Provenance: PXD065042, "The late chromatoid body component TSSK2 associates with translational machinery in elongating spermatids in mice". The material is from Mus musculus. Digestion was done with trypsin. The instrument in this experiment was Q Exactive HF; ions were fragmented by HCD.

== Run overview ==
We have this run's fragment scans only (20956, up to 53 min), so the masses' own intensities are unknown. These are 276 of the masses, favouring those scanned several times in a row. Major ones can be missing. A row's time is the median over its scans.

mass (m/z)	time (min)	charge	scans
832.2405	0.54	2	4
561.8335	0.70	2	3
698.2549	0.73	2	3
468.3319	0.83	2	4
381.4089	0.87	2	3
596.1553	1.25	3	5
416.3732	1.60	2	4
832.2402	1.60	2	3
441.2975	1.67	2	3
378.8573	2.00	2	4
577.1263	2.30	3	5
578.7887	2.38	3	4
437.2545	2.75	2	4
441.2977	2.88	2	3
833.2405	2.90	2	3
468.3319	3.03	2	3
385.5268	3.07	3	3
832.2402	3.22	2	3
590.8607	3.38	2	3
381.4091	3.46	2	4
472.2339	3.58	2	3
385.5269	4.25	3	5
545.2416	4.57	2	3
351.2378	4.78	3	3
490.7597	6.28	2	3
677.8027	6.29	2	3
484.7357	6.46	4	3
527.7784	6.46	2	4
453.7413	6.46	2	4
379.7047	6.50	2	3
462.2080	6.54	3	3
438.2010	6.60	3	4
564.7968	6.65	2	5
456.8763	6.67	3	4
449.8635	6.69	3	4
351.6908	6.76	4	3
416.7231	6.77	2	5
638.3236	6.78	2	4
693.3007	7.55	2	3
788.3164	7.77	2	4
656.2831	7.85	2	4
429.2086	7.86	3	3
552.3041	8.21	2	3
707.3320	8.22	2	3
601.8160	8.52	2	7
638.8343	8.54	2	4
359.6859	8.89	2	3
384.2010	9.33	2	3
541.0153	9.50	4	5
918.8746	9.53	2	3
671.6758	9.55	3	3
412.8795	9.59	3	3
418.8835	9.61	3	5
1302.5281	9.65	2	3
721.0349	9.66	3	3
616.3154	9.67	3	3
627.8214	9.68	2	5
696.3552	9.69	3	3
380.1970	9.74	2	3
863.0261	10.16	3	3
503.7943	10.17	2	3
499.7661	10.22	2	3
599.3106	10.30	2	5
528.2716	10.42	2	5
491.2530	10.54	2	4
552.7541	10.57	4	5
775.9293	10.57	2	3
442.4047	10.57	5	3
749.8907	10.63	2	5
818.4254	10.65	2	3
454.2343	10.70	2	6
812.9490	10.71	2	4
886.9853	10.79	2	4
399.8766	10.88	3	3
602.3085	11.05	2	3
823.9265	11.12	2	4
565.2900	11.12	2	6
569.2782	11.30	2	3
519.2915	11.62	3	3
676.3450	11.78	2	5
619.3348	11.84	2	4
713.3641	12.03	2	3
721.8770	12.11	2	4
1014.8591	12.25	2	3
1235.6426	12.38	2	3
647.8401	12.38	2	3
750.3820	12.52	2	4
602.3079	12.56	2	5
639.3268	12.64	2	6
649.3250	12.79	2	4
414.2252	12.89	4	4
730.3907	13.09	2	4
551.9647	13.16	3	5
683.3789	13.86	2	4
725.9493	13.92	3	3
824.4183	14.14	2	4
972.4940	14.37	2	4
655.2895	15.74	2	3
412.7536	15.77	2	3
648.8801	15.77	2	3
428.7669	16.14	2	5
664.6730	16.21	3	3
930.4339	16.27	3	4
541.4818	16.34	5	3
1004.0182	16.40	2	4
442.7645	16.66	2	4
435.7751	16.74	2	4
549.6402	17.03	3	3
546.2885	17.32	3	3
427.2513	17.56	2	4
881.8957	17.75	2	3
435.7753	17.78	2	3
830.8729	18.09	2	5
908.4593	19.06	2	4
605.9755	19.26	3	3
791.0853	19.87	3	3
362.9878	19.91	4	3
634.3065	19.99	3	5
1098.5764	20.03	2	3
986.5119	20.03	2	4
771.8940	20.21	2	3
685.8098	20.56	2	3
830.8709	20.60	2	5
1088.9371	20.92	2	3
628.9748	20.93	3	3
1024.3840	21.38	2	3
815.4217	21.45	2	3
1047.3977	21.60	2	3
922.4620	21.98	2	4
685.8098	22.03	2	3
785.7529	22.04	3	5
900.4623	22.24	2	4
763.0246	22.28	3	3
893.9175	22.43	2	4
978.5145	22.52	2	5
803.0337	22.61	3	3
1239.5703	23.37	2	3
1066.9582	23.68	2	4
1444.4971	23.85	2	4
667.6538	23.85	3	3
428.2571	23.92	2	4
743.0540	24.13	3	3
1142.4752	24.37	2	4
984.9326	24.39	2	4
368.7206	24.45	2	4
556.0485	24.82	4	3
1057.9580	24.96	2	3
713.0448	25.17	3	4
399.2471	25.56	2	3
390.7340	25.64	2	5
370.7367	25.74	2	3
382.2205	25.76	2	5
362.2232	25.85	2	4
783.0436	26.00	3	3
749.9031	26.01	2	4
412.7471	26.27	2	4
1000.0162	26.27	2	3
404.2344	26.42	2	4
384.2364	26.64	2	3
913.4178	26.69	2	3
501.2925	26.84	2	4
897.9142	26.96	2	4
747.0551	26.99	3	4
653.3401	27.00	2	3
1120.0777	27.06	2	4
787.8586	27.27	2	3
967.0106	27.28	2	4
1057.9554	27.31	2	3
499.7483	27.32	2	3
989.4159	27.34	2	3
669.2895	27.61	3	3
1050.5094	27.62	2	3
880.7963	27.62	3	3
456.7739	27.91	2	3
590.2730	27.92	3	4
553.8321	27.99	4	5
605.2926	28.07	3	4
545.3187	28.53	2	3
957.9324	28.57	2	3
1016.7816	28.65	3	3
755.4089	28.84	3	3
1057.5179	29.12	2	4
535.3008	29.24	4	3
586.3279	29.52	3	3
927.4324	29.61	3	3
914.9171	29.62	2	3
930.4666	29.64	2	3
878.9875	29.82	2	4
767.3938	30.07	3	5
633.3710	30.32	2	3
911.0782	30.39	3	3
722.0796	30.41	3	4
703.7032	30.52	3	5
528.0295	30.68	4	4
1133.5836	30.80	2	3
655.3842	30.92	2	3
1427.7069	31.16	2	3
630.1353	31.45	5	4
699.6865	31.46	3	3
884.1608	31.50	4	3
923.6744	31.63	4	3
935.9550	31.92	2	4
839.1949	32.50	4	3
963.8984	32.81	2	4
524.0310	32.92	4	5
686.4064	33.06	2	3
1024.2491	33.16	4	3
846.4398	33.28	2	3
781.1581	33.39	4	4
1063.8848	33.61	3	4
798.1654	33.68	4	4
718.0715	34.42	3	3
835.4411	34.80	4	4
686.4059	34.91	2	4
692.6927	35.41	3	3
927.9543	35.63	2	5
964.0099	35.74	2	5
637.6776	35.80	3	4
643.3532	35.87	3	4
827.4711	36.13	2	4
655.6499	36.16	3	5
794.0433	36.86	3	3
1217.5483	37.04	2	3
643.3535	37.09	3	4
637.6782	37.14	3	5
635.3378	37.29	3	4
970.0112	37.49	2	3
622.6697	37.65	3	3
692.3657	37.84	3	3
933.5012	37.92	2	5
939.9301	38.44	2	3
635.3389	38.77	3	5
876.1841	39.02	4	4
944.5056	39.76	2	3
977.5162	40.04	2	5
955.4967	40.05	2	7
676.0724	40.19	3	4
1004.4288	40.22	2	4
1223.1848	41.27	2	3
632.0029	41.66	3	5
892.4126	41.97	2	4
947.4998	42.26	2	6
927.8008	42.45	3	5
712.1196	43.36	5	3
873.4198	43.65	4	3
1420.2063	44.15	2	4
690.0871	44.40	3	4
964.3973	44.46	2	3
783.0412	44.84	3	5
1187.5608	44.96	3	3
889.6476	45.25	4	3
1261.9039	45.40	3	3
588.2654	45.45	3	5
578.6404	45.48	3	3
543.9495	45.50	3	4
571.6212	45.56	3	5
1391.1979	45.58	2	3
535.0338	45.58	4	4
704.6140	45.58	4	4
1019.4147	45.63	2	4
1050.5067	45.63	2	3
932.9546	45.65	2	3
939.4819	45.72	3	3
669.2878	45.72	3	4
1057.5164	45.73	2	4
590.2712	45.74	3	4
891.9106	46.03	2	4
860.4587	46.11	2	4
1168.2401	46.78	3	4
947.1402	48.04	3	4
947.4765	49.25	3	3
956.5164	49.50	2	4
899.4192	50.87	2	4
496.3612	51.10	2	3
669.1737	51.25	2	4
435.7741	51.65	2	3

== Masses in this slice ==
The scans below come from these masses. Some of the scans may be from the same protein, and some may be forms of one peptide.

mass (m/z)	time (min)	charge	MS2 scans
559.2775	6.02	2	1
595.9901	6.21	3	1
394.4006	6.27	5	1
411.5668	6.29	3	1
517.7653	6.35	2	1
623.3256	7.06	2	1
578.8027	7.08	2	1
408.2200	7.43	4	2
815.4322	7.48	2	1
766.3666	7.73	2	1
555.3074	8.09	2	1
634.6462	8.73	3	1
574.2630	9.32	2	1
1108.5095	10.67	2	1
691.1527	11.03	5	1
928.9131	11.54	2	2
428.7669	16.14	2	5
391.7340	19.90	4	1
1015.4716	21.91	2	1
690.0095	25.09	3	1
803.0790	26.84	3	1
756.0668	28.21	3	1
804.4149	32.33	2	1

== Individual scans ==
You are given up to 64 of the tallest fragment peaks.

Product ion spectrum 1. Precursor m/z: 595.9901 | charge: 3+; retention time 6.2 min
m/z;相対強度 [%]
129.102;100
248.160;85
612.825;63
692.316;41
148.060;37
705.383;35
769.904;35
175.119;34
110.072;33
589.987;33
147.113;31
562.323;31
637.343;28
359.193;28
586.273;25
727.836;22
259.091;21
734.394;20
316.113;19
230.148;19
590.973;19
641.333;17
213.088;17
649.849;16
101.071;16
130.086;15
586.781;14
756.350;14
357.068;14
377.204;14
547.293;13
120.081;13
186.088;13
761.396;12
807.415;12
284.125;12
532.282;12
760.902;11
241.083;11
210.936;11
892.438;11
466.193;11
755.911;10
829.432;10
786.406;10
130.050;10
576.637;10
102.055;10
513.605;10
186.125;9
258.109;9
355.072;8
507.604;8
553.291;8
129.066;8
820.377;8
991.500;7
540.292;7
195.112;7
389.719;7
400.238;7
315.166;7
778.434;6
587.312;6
Annotation: 147.113 is y1, 248.160 is y2, 377.204 is y3, 562.323 is y5, 892.438 is y8, 991.500 is y9, 400.238 is b3, 612.825 is b11^2+, 641.333 is b12^2+, 705.383 is b13^2+, 769.904 is b14^2+, 129.102 is y1-H2O, 130.086 is y1-NH3, 230.148 is y2-H2O, 359.193 is y3-H2O, 778.434 is b7-NH3, 389.719 is b7-NH3^2+, 760.902 is b14-H2O^2+, 761.396 is b14-NH3^2+, 589.987 is parent-H2O^3+, 315.166 is VSQ internal, 101.071 is imm(Q), 102.055 is imm(E)
Peptide call: RSRPLNAVSQDGKETK, 0.99
From: Y-box-binding protein 3 (Ybx3, Q9JKB3)

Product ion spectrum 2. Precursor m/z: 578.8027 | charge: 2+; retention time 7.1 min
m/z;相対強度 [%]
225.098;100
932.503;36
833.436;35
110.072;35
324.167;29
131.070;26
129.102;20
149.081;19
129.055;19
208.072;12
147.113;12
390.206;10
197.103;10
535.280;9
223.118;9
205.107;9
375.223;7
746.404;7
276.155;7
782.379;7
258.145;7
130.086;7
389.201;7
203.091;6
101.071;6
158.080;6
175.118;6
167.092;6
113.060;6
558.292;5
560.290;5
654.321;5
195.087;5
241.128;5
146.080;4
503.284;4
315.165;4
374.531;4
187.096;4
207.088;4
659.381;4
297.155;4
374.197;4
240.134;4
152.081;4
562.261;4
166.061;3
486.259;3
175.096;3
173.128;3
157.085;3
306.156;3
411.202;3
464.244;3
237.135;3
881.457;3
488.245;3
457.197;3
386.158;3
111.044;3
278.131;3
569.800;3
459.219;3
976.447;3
Annotation: 147.113 is y1, 276.155 is y2, 375.223 is y3, 503.284 is y4, 746.404 is y7, 833.436 is y8, 932.503 is y9, 535.280 is y10^2+, 225.098 is b2, 324.167 is b3, 411.202 is b4, 278.131 is b6^2+, 654.321 is b7, 782.379 is b8, 129.102 is y1-H2O, 130.086 is y1-NH3, 258.145 is y2-H2O, 486.259 is y4-NH3, 207.088 is b2-H2O, 306.156 is b3-H2O, 197.103 is a2, 569.800 is parent-H2O^2+, 237.135 is HV internal, 101.071 is imm(Q), 110.072 is imm(H)
Peptide call: SHVSSGVQVEK, 0.99
From: Centrosomal P4.1-associated protein (Cpap, Q569L8)

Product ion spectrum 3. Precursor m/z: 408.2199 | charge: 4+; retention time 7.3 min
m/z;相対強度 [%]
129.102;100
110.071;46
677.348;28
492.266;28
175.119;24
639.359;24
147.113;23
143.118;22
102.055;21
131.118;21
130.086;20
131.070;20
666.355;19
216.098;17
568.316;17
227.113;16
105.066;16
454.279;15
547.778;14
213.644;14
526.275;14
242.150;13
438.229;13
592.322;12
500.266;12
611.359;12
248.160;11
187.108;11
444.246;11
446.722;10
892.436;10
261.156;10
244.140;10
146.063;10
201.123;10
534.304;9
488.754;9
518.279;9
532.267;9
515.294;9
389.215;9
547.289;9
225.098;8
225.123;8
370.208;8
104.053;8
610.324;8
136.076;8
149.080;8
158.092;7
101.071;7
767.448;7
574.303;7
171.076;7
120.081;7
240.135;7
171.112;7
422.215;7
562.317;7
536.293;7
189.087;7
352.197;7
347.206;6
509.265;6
Compared with scan 1, this peptide measures about 156.10 Da lighter. Shared peaks include scan 1's y1, y2, y5 and y8. Shifted by that mass: scan 1's b3 to 244.140 (b2 here).
Annotation: 147.113 is y1, 248.160 is y2, 562.317 is y5, 677.348 is y6, 892.436 is y8, 446.722 is y8^2+, 244.140 is b2, 454.279 is b4, 568.316 is b5, 639.359 is b6, 129.102 is y1-H2O, 130.086 is y1-NH3, 227.113 is b2-NH3, 611.359 is a6, 101.071 is imm(Q), 102.055 is imm(E)
Peptide call: SRPLNAVSQDGKETK, 0.99
From: Y-box-binding protein 3 (Ybx3, Q9JKB3)

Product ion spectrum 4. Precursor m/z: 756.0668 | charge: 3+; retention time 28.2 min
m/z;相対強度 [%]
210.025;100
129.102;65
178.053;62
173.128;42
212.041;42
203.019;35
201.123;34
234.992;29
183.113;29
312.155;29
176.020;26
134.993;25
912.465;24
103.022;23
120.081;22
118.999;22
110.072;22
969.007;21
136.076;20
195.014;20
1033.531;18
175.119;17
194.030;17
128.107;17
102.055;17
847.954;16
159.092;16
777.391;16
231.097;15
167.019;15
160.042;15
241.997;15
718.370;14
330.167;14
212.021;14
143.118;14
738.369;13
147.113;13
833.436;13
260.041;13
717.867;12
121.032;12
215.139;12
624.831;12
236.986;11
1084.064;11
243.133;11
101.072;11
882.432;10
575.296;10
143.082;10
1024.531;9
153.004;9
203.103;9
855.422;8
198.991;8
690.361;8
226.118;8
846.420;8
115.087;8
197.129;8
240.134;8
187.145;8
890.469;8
Annotation: 147.113 is y1, 833.436 is y8, 847.954 is y15^2+, 912.465 is y16^2+, 969.007 is y17^2+, 1033.531 is y18^2+, 1084.064 is y19^2+, 201.123 is b2, 330.167 is b3, 129.102 is y1-H2O, 1024.531 is y18-H2O^2+, 183.113 is b2-H2O, 312.155 is b3-H2O, 173.128 is a2, 102.055 is imm(E), 120.081 is imm(F)
Peptide call: VTELESEIEKFKAENTSLAK, 0.90
From: Centrosomal P4.1-associated protein (Cpap, Q569L8)

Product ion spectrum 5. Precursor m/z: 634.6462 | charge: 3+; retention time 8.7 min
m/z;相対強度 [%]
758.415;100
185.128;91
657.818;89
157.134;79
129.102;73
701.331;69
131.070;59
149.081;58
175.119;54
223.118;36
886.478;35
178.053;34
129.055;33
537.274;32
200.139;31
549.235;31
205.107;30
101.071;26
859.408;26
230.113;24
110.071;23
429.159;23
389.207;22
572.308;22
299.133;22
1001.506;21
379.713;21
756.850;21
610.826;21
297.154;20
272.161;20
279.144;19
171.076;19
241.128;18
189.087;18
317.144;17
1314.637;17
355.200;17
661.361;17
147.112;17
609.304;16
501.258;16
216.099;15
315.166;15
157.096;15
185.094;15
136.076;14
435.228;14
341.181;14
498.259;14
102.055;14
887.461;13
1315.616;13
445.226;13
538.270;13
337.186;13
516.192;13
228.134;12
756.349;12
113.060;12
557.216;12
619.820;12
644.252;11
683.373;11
Annotation: 175.119 is y1, 389.207 is y3, 661.361 is y6, 758.415 is y7, 379.713 is y7^2+, 886.478 is y8, 1001.506 is y9, 609.304 is y11^2+, 1314.637 is y12, 657.818 is y12^2+, 701.331 is y13^2+, 859.408 is y16^2+, 185.128 is b2, 272.161 is b3, 501.258 is b5, 435.228 is y8-NH3^2+, 756.349 is y14-H2O^2+, 756.850 is y14-NH3^2+, 355.200 is b4-H2O, 157.134 is a2, 157.096 is SP-CO internal, 171.076 is ST-H2O internal, 185.094 is SP internal, 189.087 is ST internal, 216.099 is QS internal, 230.113 is TQ internal, 299.133 is STQ-H2O internal, 317.144 is STQ internal, 429.159 is PSED internal, 557.216 is PSEDQ internal, 101.071 is imm(Q), 102.055 is imm(E)
Peptide call: LASTQSPSEDQPGSKVDR, 0.99
From: Centrosomal P4.1-associated protein (Cpap, Q569L8)

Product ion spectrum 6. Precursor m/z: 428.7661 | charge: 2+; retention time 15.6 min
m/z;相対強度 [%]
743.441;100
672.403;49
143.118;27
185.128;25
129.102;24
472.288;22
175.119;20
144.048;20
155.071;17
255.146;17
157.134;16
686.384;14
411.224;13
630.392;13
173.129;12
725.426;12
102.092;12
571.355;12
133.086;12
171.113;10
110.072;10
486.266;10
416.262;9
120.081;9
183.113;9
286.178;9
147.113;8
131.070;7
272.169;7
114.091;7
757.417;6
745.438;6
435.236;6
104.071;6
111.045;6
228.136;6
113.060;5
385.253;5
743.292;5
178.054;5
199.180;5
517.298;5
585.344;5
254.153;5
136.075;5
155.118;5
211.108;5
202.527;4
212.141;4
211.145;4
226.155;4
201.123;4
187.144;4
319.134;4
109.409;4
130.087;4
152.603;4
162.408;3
Annotation: no ion series assigned
Peptide call: unassigned

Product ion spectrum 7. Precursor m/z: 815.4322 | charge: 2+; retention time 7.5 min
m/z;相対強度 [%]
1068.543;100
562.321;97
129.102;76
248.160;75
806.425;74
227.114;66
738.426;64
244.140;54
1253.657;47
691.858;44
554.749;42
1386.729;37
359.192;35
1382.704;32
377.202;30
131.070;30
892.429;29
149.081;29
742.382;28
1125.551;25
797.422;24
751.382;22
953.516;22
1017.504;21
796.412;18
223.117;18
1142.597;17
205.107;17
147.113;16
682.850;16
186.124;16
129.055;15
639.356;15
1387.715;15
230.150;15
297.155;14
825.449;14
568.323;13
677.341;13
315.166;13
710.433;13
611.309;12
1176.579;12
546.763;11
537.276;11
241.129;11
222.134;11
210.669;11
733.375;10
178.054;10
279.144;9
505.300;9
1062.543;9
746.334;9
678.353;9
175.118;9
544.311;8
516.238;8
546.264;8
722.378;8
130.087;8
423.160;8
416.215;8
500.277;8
Same neutral mass as scan 3, in a different charge state and at about the same time. Shared peaks include that scan's b2, b5, b6, y1, y2, y5, y6 and y8.
Annotation: 147.113 is y1, 248.160 is y2, 377.202 is y3, 505.300 is y4, 562.321 is y5, 677.341 is y6, 892.429 is y8, 1062.543 is y10, 1176.579 is y11, 1386.729 is y13, 244.140 is b2, 568.323 is b5, 639.356 is b6, 738.426 is b7, 825.449 is b8, 953.516 is b9, 1068.543 is b10, 1125.551 is b11, 1253.657 is b12, 1382.704 is b13, 691.858 is b13^2+, 742.382 is b14^2+, 129.102 is y1-H2O, 130.087 is y1-NH3, 230.150 is y2-H2O, 359.192 is y3-H2O, 544.311 is y5-H2O, 227.114 is b2-NH3, 682.850 is b13-H2O^2+, 733.375 is b14-H2O^2+, 710.433 is a7, 806.425 is parent-H2O^2+, 186.124 is GK internal, 297.155 is VSQ-H2O internal, 315.166 is VSQ internal, 416.215 is GKET internal
Peptide call: SRPLNAVSQDGKETK, 0.99
From: Y-box-binding protein 3 (Ybx3, Q9JKB3)

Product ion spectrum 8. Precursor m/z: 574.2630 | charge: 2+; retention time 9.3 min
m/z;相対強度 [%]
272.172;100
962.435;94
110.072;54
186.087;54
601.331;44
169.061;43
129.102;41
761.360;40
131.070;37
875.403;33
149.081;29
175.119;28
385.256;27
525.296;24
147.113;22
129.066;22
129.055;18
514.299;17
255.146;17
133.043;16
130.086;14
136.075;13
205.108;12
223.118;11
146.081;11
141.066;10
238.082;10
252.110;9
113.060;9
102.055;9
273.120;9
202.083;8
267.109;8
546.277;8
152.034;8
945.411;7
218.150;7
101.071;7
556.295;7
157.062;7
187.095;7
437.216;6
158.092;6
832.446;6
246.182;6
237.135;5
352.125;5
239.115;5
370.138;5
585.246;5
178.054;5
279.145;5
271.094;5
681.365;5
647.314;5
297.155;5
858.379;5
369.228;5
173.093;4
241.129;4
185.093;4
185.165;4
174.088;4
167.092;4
Annotation: 175.119 is y1, 272.172 is y2, 385.256 is y3, 514.299 is y4, 601.331 is y5, 761.360 is y6, 875.403 is y7, 962.435 is y8, 186.087 is b2, 273.120 is b3, 255.146 is y2-NH3, 858.379 is y7-NH3, 945.411 is y8-NH3, 169.061 is b2-NH3, 370.138 is b4-NH3, 158.092 is a2, 174.088 is SN-CO internal, 202.083 is SN internal, 101.071 is imm(Q), 102.055 is imm(E), 133.043 is imm(C(cam))
Peptide call: GQSNC(+57.02)SEIPR, 0.99
From: Centrosomal P4.1-associated protein (Cpap, Q569L8)

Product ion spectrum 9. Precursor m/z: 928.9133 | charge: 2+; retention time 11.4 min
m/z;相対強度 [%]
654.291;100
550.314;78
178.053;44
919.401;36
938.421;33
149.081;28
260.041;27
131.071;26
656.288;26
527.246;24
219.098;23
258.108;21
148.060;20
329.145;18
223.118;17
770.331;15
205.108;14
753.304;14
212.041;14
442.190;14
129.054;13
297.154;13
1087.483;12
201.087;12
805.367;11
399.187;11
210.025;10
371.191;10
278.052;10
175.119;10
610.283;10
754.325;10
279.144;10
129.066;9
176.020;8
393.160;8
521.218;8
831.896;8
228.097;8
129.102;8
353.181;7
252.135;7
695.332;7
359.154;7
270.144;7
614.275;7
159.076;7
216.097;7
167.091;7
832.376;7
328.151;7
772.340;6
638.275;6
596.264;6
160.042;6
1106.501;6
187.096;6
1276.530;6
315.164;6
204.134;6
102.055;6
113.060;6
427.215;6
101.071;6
Annotation: 148.060 is y1, 219.098 is y2, 393.160 is y4, 521.218 is y5, 919.401 is y9, 1087.483 is y11, 129.066 is b2, 258.108 is b3, 329.145 is b4, 527.246 is b6, 656.288 is b7, 770.331 is b8, 938.421 is b10, 1106.501 is b12, 201.087 is y2-H2O, 638.275 is b7-H2O, 753.304 is b8-NH3, 101.071 is a2, 252.135 is APT-H2O internal, 270.144 is APT internal, 328.151 is PTE internal, 359.154 is TEQ internal, 399.187 is EAPT internal, 442.190 is PTEN internal, 610.283 is PTENPA internal, 614.275 is PATEQS internal, 102.055 is imm(E)
Peptide call: AGEAPTENPAPATEQSSAE, 0.99
From: Y-box-binding protein 3 (Ybx3, Q9JKB3)

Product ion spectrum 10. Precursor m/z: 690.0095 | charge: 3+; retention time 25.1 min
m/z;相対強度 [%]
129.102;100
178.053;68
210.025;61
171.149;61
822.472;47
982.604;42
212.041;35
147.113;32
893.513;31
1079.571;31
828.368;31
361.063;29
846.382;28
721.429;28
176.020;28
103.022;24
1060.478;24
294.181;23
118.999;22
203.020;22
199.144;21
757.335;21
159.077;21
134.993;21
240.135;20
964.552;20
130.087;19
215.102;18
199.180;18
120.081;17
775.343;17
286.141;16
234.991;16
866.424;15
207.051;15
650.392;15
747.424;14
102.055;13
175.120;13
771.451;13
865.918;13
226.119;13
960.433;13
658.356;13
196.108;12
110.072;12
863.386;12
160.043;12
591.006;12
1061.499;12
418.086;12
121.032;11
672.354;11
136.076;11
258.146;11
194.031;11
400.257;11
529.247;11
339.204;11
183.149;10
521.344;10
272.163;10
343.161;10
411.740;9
Annotation: no ion series assigned
Peptide call: no confident match

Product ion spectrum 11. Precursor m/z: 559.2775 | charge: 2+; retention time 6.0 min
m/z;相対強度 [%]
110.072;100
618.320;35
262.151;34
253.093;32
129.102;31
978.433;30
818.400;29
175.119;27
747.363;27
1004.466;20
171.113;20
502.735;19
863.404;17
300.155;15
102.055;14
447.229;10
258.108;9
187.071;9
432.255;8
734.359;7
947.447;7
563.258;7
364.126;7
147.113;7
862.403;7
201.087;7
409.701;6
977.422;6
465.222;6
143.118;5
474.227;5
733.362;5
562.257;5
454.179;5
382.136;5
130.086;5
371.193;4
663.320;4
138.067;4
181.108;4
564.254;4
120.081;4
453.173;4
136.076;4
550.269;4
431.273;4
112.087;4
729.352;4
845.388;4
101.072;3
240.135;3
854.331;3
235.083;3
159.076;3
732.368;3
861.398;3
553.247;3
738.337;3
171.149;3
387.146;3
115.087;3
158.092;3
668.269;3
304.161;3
Annotation: 175.119 is y1, 304.161 is y2, 432.255 is y3, 618.320 is y5, 747.363 is y6, 818.400 is y7, 409.701 is y7^2+, 947.447 is y8, 474.227 is y8^2+, 1004.466 is y9, 502.735 is y9^2+, 171.113 is b2, 300.155 is b3, 371.193 is b4, 158.092 is y1-NH3, 729.352 is y6-H2O, 465.222 is y8-H2O^2+, 143.118 is a2, 550.269 is parent-H2O^2+, 258.108 is GEA internal, 102.055 is imm(E), 112.087 is imm(R-NH3)
Peptide call: LGEAEGEKER, 0.99
From: Centrosomal protein of 131 kDa (Cep131, Q62036)

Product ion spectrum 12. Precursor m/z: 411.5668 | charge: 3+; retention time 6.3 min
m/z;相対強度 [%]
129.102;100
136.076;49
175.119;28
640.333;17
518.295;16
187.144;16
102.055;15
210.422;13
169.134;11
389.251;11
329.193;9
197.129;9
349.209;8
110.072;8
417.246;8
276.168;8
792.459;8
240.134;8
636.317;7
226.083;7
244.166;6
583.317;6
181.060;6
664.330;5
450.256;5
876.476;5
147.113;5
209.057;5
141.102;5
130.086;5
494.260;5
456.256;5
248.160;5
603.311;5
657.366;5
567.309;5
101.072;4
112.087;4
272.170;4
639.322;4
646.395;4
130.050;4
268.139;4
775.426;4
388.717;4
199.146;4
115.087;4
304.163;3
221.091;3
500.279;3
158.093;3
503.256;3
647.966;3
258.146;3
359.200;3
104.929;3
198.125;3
Annotation: 175.119 is y1, 276.168 is y2, 389.251 is y3, 518.295 is y4, 646.395 is y5, 775.426 is y6, 876.476 is y7, 503.256 is y8^2+, 567.309 is y9^2+, 158.093 is y1-NH3, 500.279 is y4-H2O, 494.260 is y8-H2O^2+, 102.055 is imm(E), 112.087 is imm(R-NH3)
Peptide call: VKETEKELTR, 0.99
From: Centrosomal protein of 131 kDa (Cep131, Q62036)

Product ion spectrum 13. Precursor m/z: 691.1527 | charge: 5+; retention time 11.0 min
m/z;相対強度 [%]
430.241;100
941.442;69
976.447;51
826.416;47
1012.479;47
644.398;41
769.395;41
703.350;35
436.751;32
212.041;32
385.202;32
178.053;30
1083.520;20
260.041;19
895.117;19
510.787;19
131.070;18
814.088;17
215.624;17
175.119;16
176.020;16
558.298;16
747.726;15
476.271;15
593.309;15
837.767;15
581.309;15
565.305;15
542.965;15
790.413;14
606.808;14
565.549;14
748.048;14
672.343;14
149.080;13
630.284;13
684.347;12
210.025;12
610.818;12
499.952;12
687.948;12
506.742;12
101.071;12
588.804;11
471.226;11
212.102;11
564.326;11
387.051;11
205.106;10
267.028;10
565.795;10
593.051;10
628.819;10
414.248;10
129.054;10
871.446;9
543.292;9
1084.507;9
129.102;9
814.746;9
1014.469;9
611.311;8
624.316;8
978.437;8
Annotation: 175.119 is y1, 430.241 is y4, 215.624 is y4^2+, 558.298 is y5, 672.343 is y6, 769.395 is y7, 385.202 is y7^2+, 826.416 is y8, 941.442 is y9, 471.226 is y9^2+, 1012.479 is y10, 506.742 is y10^2+, 1083.520 is y11, 564.326 is b11^2+, 414.248 is b12^3+, 476.271 is b14^3+, 499.952 is b15^3+, 542.965 is b16^3+, 581.309 is b17^3+, 747.726 is b21^3+, 790.413 is b22^3+, 814.088 is b23^3+, 837.767 is b24^3+, 895.117 is b26^3+, 212.102 is PN internal, 101.071 is imm(Q)
Peptide call: RGPARPRPAPAIGEAEDKENQQAAN(+0.98)GPNQPSAR, 0.99
From: Y-box-binding protein 3 (Ybx3, Q9JKB3)

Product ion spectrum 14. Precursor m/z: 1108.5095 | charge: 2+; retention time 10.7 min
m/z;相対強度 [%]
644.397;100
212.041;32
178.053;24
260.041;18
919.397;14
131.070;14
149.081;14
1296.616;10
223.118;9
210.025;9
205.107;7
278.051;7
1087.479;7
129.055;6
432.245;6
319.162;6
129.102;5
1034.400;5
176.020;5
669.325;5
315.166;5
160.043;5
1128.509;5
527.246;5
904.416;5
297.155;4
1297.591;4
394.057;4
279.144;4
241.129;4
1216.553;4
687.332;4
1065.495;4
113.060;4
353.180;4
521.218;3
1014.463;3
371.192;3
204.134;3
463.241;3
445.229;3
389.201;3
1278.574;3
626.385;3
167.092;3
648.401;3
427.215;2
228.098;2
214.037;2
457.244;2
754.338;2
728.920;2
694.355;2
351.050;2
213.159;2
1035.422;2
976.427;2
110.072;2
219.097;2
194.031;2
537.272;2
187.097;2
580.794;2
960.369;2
Annotation: 219.097 is y2, 521.218 is y5, 919.397 is y9, 1087.479 is y11, 687.332 is b7, 1014.463 is b10, 1128.509 is b11, 1296.616 is b13, 669.325 is b7-H2O, 1278.574 is b13-H2O
Peptide call: ETKAGEAPTENPAPATEQSSAE with an M+1 precursor, 0.85
From: Y-box-binding protein 3 (Ybx3, Q9JKB3)

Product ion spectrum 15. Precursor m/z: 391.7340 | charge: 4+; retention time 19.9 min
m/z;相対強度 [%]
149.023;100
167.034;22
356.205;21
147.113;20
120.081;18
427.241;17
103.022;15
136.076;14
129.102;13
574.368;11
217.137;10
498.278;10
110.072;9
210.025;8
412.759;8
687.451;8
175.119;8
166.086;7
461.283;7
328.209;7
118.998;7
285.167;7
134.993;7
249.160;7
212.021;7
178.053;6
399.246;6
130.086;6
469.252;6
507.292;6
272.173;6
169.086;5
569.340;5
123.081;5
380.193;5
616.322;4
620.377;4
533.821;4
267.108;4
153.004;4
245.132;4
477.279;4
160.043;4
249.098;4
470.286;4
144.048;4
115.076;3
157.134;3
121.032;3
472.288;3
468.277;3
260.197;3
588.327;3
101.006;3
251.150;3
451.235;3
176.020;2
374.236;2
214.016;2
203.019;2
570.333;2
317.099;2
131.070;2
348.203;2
Annotation: 175.119 is y1, 461.283 is y4, 574.368 is y5, 687.451 is y6, 412.759 is y7^2+, 477.279 is y8^2+, 533.821 is y9^2+, 569.340 is y10^2+, 285.167 is b3, 356.205 is b4, 427.241 is b5, 498.278 is b6, 468.277 is y8-H2O^2+, 328.209 is a4, 399.246 is a5, 470.286 is a6, 380.193 is LEH internal, 110.072 is imm(H)
Peptide call: RAGAAALEHLLASKR, 0.99
From: Centrosomal protein of 131 kDa (Cep131, Q62036)

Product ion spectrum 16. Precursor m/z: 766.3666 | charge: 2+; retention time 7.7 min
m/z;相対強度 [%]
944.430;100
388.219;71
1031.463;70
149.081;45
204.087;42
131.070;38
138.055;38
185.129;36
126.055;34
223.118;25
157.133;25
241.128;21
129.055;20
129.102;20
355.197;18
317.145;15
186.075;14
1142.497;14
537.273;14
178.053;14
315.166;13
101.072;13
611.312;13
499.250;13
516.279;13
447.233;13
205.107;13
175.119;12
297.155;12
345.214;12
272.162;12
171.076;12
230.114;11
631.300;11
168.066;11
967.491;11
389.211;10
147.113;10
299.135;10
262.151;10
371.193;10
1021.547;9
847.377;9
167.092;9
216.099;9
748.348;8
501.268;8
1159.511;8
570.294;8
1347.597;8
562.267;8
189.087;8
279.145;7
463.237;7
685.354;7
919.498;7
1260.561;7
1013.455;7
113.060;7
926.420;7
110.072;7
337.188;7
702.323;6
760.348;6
Relative to scan 5, this peptide measures about 370.20 Da lighter. Shared peaks include that scan's b2, b3 and b5. Shifted by that mass: that scan's y7 to 388.219 (y4 here), y8 to 516.279 (y5 here), y9 to 631.300 (y6 here), y12 to 944.430 (y9 here).
Annotation: 147.113 is y1, 388.219 is y4, 516.279 is y5, 631.300 is y6, 760.348 is y7, 847.377 is y8, 944.430 is y9, 1031.463 is y10, 1159.511 is y11, 1260.561 is y12, 1347.597 is y13, 185.129 is b2, 272.162 is b3, 501.268 is b5, 685.354 is b7, 129.102 is y1-H2O, 371.193 is y4-NH3, 499.250 is y5-NH3, 926.420 is y9-H2O, 1013.455 is y10-H2O, 1142.497 is y11-NH3, 355.197 is b4-H2O, 570.294 is b6-H2O, 157.133 is a2, 171.076 is ST-H2O internal, 189.087 is ST internal, 216.099 is QS internal, 230.114 is TQ internal, 299.135 is STQ-H2O internal, 317.145 is STQ internal, 101.072 is imm(Q)
Peptide call: LASTQSPSEDQPGSK, 0.99
From: Centrosomal P4.1-associated protein (Cpap, Q569L8)

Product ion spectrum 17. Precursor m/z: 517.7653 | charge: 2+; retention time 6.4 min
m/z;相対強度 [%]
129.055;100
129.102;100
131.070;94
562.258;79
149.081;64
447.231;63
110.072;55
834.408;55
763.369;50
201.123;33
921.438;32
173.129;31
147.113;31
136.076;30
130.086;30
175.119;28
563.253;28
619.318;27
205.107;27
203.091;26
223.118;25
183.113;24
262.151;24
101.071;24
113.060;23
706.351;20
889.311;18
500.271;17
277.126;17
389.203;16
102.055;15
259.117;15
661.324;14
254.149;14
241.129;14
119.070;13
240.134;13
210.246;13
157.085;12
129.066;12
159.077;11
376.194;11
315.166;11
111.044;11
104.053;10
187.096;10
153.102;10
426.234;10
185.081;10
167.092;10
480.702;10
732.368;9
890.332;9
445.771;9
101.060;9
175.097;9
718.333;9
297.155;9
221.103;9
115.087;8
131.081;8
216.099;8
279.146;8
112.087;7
Annotation: 175.119 is y1, 262.151 is y2, 447.231 is y4, 619.318 is y6, 706.351 is y7, 763.369 is y8, 834.408 is y9, 921.438 is y10, 201.123 is b2, 183.113 is b2-H2O, 254.149 is b3-H2O, 173.129 is a2, 216.099 is SAG internal, 101.071 is imm(Q), 112.087 is imm(R-NH3)
Peptide call: LSAGSTAGQSR, 0.99
From: Kinesin family member 7 (Kif7, J3QNW9)

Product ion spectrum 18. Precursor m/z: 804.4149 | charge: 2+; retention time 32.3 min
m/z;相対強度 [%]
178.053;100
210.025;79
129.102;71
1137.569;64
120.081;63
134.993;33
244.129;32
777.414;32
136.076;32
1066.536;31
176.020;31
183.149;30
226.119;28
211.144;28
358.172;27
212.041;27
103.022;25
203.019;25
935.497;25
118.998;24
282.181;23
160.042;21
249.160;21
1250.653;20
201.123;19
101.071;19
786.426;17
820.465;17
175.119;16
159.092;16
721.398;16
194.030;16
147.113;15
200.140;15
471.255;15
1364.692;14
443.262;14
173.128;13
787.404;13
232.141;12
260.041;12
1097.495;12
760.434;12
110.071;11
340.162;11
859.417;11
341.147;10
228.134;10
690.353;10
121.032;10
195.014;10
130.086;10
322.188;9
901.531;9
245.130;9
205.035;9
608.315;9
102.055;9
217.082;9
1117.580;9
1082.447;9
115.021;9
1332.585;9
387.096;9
Annotation: 175.119 is y1, 232.141 is y2, 608.315 is y5, 721.398 is y6, 820.465 is y7, 935.497 is y8, 1066.536 is y9, 1137.569 is y10, 1250.653 is y11, 1364.692 is y12, 244.129 is b2, 358.172 is b3, 471.255 is b4, 226.119 is b2-H2O, 340.162 is b3-H2O, 341.147 is b3-NH3, 443.262 is a4, 136.076 is imm(Y)
Peptide call: DKNIAMDVLNYVGR, 0.99
From: Afadin- and alpha-actinin-binding protein (Ssx2ip, Q8VC66)

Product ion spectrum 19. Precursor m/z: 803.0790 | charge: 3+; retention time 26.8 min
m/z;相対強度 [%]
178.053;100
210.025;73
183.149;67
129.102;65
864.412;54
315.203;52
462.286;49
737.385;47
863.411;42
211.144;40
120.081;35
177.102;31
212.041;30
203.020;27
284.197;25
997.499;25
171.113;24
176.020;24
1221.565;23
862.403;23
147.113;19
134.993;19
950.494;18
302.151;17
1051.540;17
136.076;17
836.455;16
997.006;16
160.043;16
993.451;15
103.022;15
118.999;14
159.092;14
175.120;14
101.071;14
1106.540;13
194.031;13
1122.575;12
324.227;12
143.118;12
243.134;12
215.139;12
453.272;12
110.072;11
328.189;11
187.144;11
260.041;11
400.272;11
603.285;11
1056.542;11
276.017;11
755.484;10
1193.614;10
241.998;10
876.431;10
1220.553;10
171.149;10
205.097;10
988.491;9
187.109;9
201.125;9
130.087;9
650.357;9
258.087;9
Annotation: 147.113 is y1, 315.203 is y3, 650.357 is y6, 737.385 is y7, 836.455 is y8, 950.494 is y9, 1051.540 is y10, 1122.575 is y11, 1193.614 is y12, 997.006 is y19^2+, 205.097 is b2, 302.151 is b3, 129.102 is y1-H2O, 130.087 is y1-NH3, 201.125 is y2-NH3, 988.491 is y19-NH3^2+, 177.102 is a2, 324.227 is PIL internal, 453.272 is PILE internal, 101.071 is imm(Q), 120.081 is imm(F), 997.499 is y19^2+ 13C
Peptide call: GFPILEADDKQAATNVSTSFPAK, 0.99
From: Centrosomal P4.1-associated protein (Cpap, Q569L8)

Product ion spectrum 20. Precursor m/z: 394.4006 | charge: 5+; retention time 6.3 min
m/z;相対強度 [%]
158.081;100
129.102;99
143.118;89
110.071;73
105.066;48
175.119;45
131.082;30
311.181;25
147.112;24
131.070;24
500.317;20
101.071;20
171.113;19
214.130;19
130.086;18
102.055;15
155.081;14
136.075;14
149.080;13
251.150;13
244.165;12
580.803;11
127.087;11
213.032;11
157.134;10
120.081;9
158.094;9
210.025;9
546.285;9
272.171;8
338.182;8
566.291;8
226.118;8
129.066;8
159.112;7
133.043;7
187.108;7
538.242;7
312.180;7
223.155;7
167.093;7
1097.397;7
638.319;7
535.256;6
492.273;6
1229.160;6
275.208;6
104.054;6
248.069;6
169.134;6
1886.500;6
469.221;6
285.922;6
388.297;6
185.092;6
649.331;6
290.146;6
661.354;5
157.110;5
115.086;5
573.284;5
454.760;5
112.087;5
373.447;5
Annotation: no ion series assigned
Peptide call: not identified

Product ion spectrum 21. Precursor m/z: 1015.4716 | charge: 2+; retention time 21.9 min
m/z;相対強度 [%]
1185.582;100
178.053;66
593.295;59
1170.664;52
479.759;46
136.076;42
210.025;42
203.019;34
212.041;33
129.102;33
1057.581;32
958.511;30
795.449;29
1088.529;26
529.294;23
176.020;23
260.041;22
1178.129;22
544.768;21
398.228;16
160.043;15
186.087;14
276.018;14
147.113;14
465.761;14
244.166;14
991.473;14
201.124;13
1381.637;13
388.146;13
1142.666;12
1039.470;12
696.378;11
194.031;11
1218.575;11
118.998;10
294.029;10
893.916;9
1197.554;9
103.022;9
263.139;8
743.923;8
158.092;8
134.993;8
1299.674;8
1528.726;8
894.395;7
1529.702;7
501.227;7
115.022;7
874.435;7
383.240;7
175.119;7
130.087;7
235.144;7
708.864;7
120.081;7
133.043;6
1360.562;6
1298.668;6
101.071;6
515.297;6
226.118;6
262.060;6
Annotation: 147.113 is y1, 383.240 is y3, 874.435 is y7, 1218.575 is y10, 1381.637 is y11, 186.087 is b2, 388.146 is b4, 501.227 is b5, 129.102 is y1-H2O, 130.087 is y1-NH3, 158.092 is a2, 101.071 is imm(Q), 120.081 is imm(F), 136.076 is imm(Y)
Peptide call: NASDLFYESQYQEAHVK with an M+1 precursor, 0.90
From: Centrosomal P4.1-associated protein (Cpap, Q569L8)

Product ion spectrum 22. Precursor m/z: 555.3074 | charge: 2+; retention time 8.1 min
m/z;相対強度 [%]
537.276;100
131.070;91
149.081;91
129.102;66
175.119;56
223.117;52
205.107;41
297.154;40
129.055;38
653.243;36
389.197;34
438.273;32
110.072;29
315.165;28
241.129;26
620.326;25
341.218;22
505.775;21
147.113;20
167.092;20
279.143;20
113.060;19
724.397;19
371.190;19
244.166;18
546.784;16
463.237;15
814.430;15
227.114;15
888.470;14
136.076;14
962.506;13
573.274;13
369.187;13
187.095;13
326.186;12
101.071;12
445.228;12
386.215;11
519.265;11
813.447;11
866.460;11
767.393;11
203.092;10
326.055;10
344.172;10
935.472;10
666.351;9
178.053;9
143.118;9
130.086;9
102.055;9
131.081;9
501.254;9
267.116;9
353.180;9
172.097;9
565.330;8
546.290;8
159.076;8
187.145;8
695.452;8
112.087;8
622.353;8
Annotation: 175.119 is y1, 386.215 is y3, 620.326 is y5, 767.393 is y6, 866.460 is y7, 724.397 is b6, 369.187 is y3-NH3, 227.114 is b2-NH3, 326.186 is b3-NH3, 546.290 is parent-H2O^2+, 546.784 is parent-NH3^2+, 110.072 is imm(H), 112.087 is imm(R-NH3)
Peptide call: SRVFPHPNR, 0.90
From: Y-box-binding protein 3 (Ybx3, Q9JKB3)

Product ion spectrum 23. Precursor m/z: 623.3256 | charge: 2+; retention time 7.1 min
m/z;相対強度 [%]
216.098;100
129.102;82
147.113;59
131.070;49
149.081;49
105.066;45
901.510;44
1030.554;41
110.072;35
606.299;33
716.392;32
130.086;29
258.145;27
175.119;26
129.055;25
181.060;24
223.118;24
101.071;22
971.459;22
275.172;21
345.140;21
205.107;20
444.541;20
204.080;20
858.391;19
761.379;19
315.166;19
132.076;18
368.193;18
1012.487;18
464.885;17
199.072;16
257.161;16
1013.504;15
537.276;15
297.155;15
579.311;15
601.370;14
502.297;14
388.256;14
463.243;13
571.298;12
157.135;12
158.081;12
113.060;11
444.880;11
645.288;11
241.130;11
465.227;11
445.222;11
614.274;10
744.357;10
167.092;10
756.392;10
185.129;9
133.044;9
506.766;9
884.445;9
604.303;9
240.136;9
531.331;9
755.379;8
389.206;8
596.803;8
Annotation: 147.113 is y1, 275.172 is y2, 388.256 is y3, 502.297 is y4, 601.370 is y5, 716.392 is y6, 901.510 is y8, 1030.554 is y9, 216.098 is b2, 345.140 is b3, 645.288 is b6, 744.357 is b7, 858.391 is b8, 129.102 is y1-H2O, 130.086 is y1-NH3, 257.161 is y2-H2O, 258.145 is y2-NH3, 571.298 is y10-NH3^2+, 199.072 is b2-NH3, 297.155 is EGK-H2O internal, 315.166 is EGK internal, 101.071 is imm(Q)
Peptide call: SQEGKDVNLQK, 0.99
From: Centrosomal P4.1-associated protein (Cpap, Q569L8)

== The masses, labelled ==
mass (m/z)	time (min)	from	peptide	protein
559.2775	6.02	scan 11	LGEAEGEKER	Cep131
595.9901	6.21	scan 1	RSRPLNAVSQDGKETK	Ybx3
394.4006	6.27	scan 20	unlabelled	-
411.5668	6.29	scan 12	VKETEKELTR	Cep131
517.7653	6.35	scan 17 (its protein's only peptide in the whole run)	LSAGSTAGQSR	Kif7 (rests on one peptide)
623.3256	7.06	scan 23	SQEGKDVNLQK	Cpap
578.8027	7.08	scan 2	SHVSSGVQVEK	Cpap
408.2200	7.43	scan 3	SRPLNAVSQDGKETK	Ybx3
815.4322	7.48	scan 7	SRPLNAVSQDGKETK	Ybx3
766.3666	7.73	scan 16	LASTQSPSEDQPGSK	Cpap
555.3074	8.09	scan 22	SRVFPHPNR	Ybx3
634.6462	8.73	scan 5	LASTQSPSEDQPGSKVDR	Cpap
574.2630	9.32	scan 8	GQSNC(+57.02)SEIPR	Cpap
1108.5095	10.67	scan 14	ETKAGEAPTENPAPATEQSSAE with an M+1 precursor	Ybx3
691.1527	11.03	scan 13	RGPARPRPAPAIGEAEDKENQQAAN(+0.98)GPNQPSAR	Ybx3
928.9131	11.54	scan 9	AGEAPTENPAPATEQSSAE	Ybx3
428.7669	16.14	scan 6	unlabelled	-
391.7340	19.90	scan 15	RAGAAALEHLLASKR	Cep131
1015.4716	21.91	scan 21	NASDLFYESQYQEAHVK with an M+1 precursor	Cpap
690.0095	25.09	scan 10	unlabelled	-
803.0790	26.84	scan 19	GFPILEADDKQAATNVSTSFPAK	Cpap
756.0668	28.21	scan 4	VTELESEIEKFKAENTSLAK	Cpap
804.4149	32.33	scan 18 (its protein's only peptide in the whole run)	DKNIAMDVLNYVGR	Ssx2ip (rests on one peptide)

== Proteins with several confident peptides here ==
- Scans 1, 3, 7, 9, 13, 14 and 22: 6 peptides of Y-box-binding protein 3 (Ybx3, Q9JKB3). These scans cover residues 242-250, 283-315 and 327-361 of its 361 residues.
- Scans 2, 4, 5, 8, 16, 19, 21 and 23: 8 peptides of Centrosomal P4.1-associated protein (Cpap, Q569L8). These scans cover residues 34-56, 246-262, 290-300, 388-405, 621-630, 909-928 and 1086-1096 of its 1344 residues.
- Scans 11, 12 and 15: 3 peptides of Centrosomal protein of 131 kDa (Cep131, Q62036). These scans cover residues 281-295, 582-591 and 935-944 of its 1060 residues.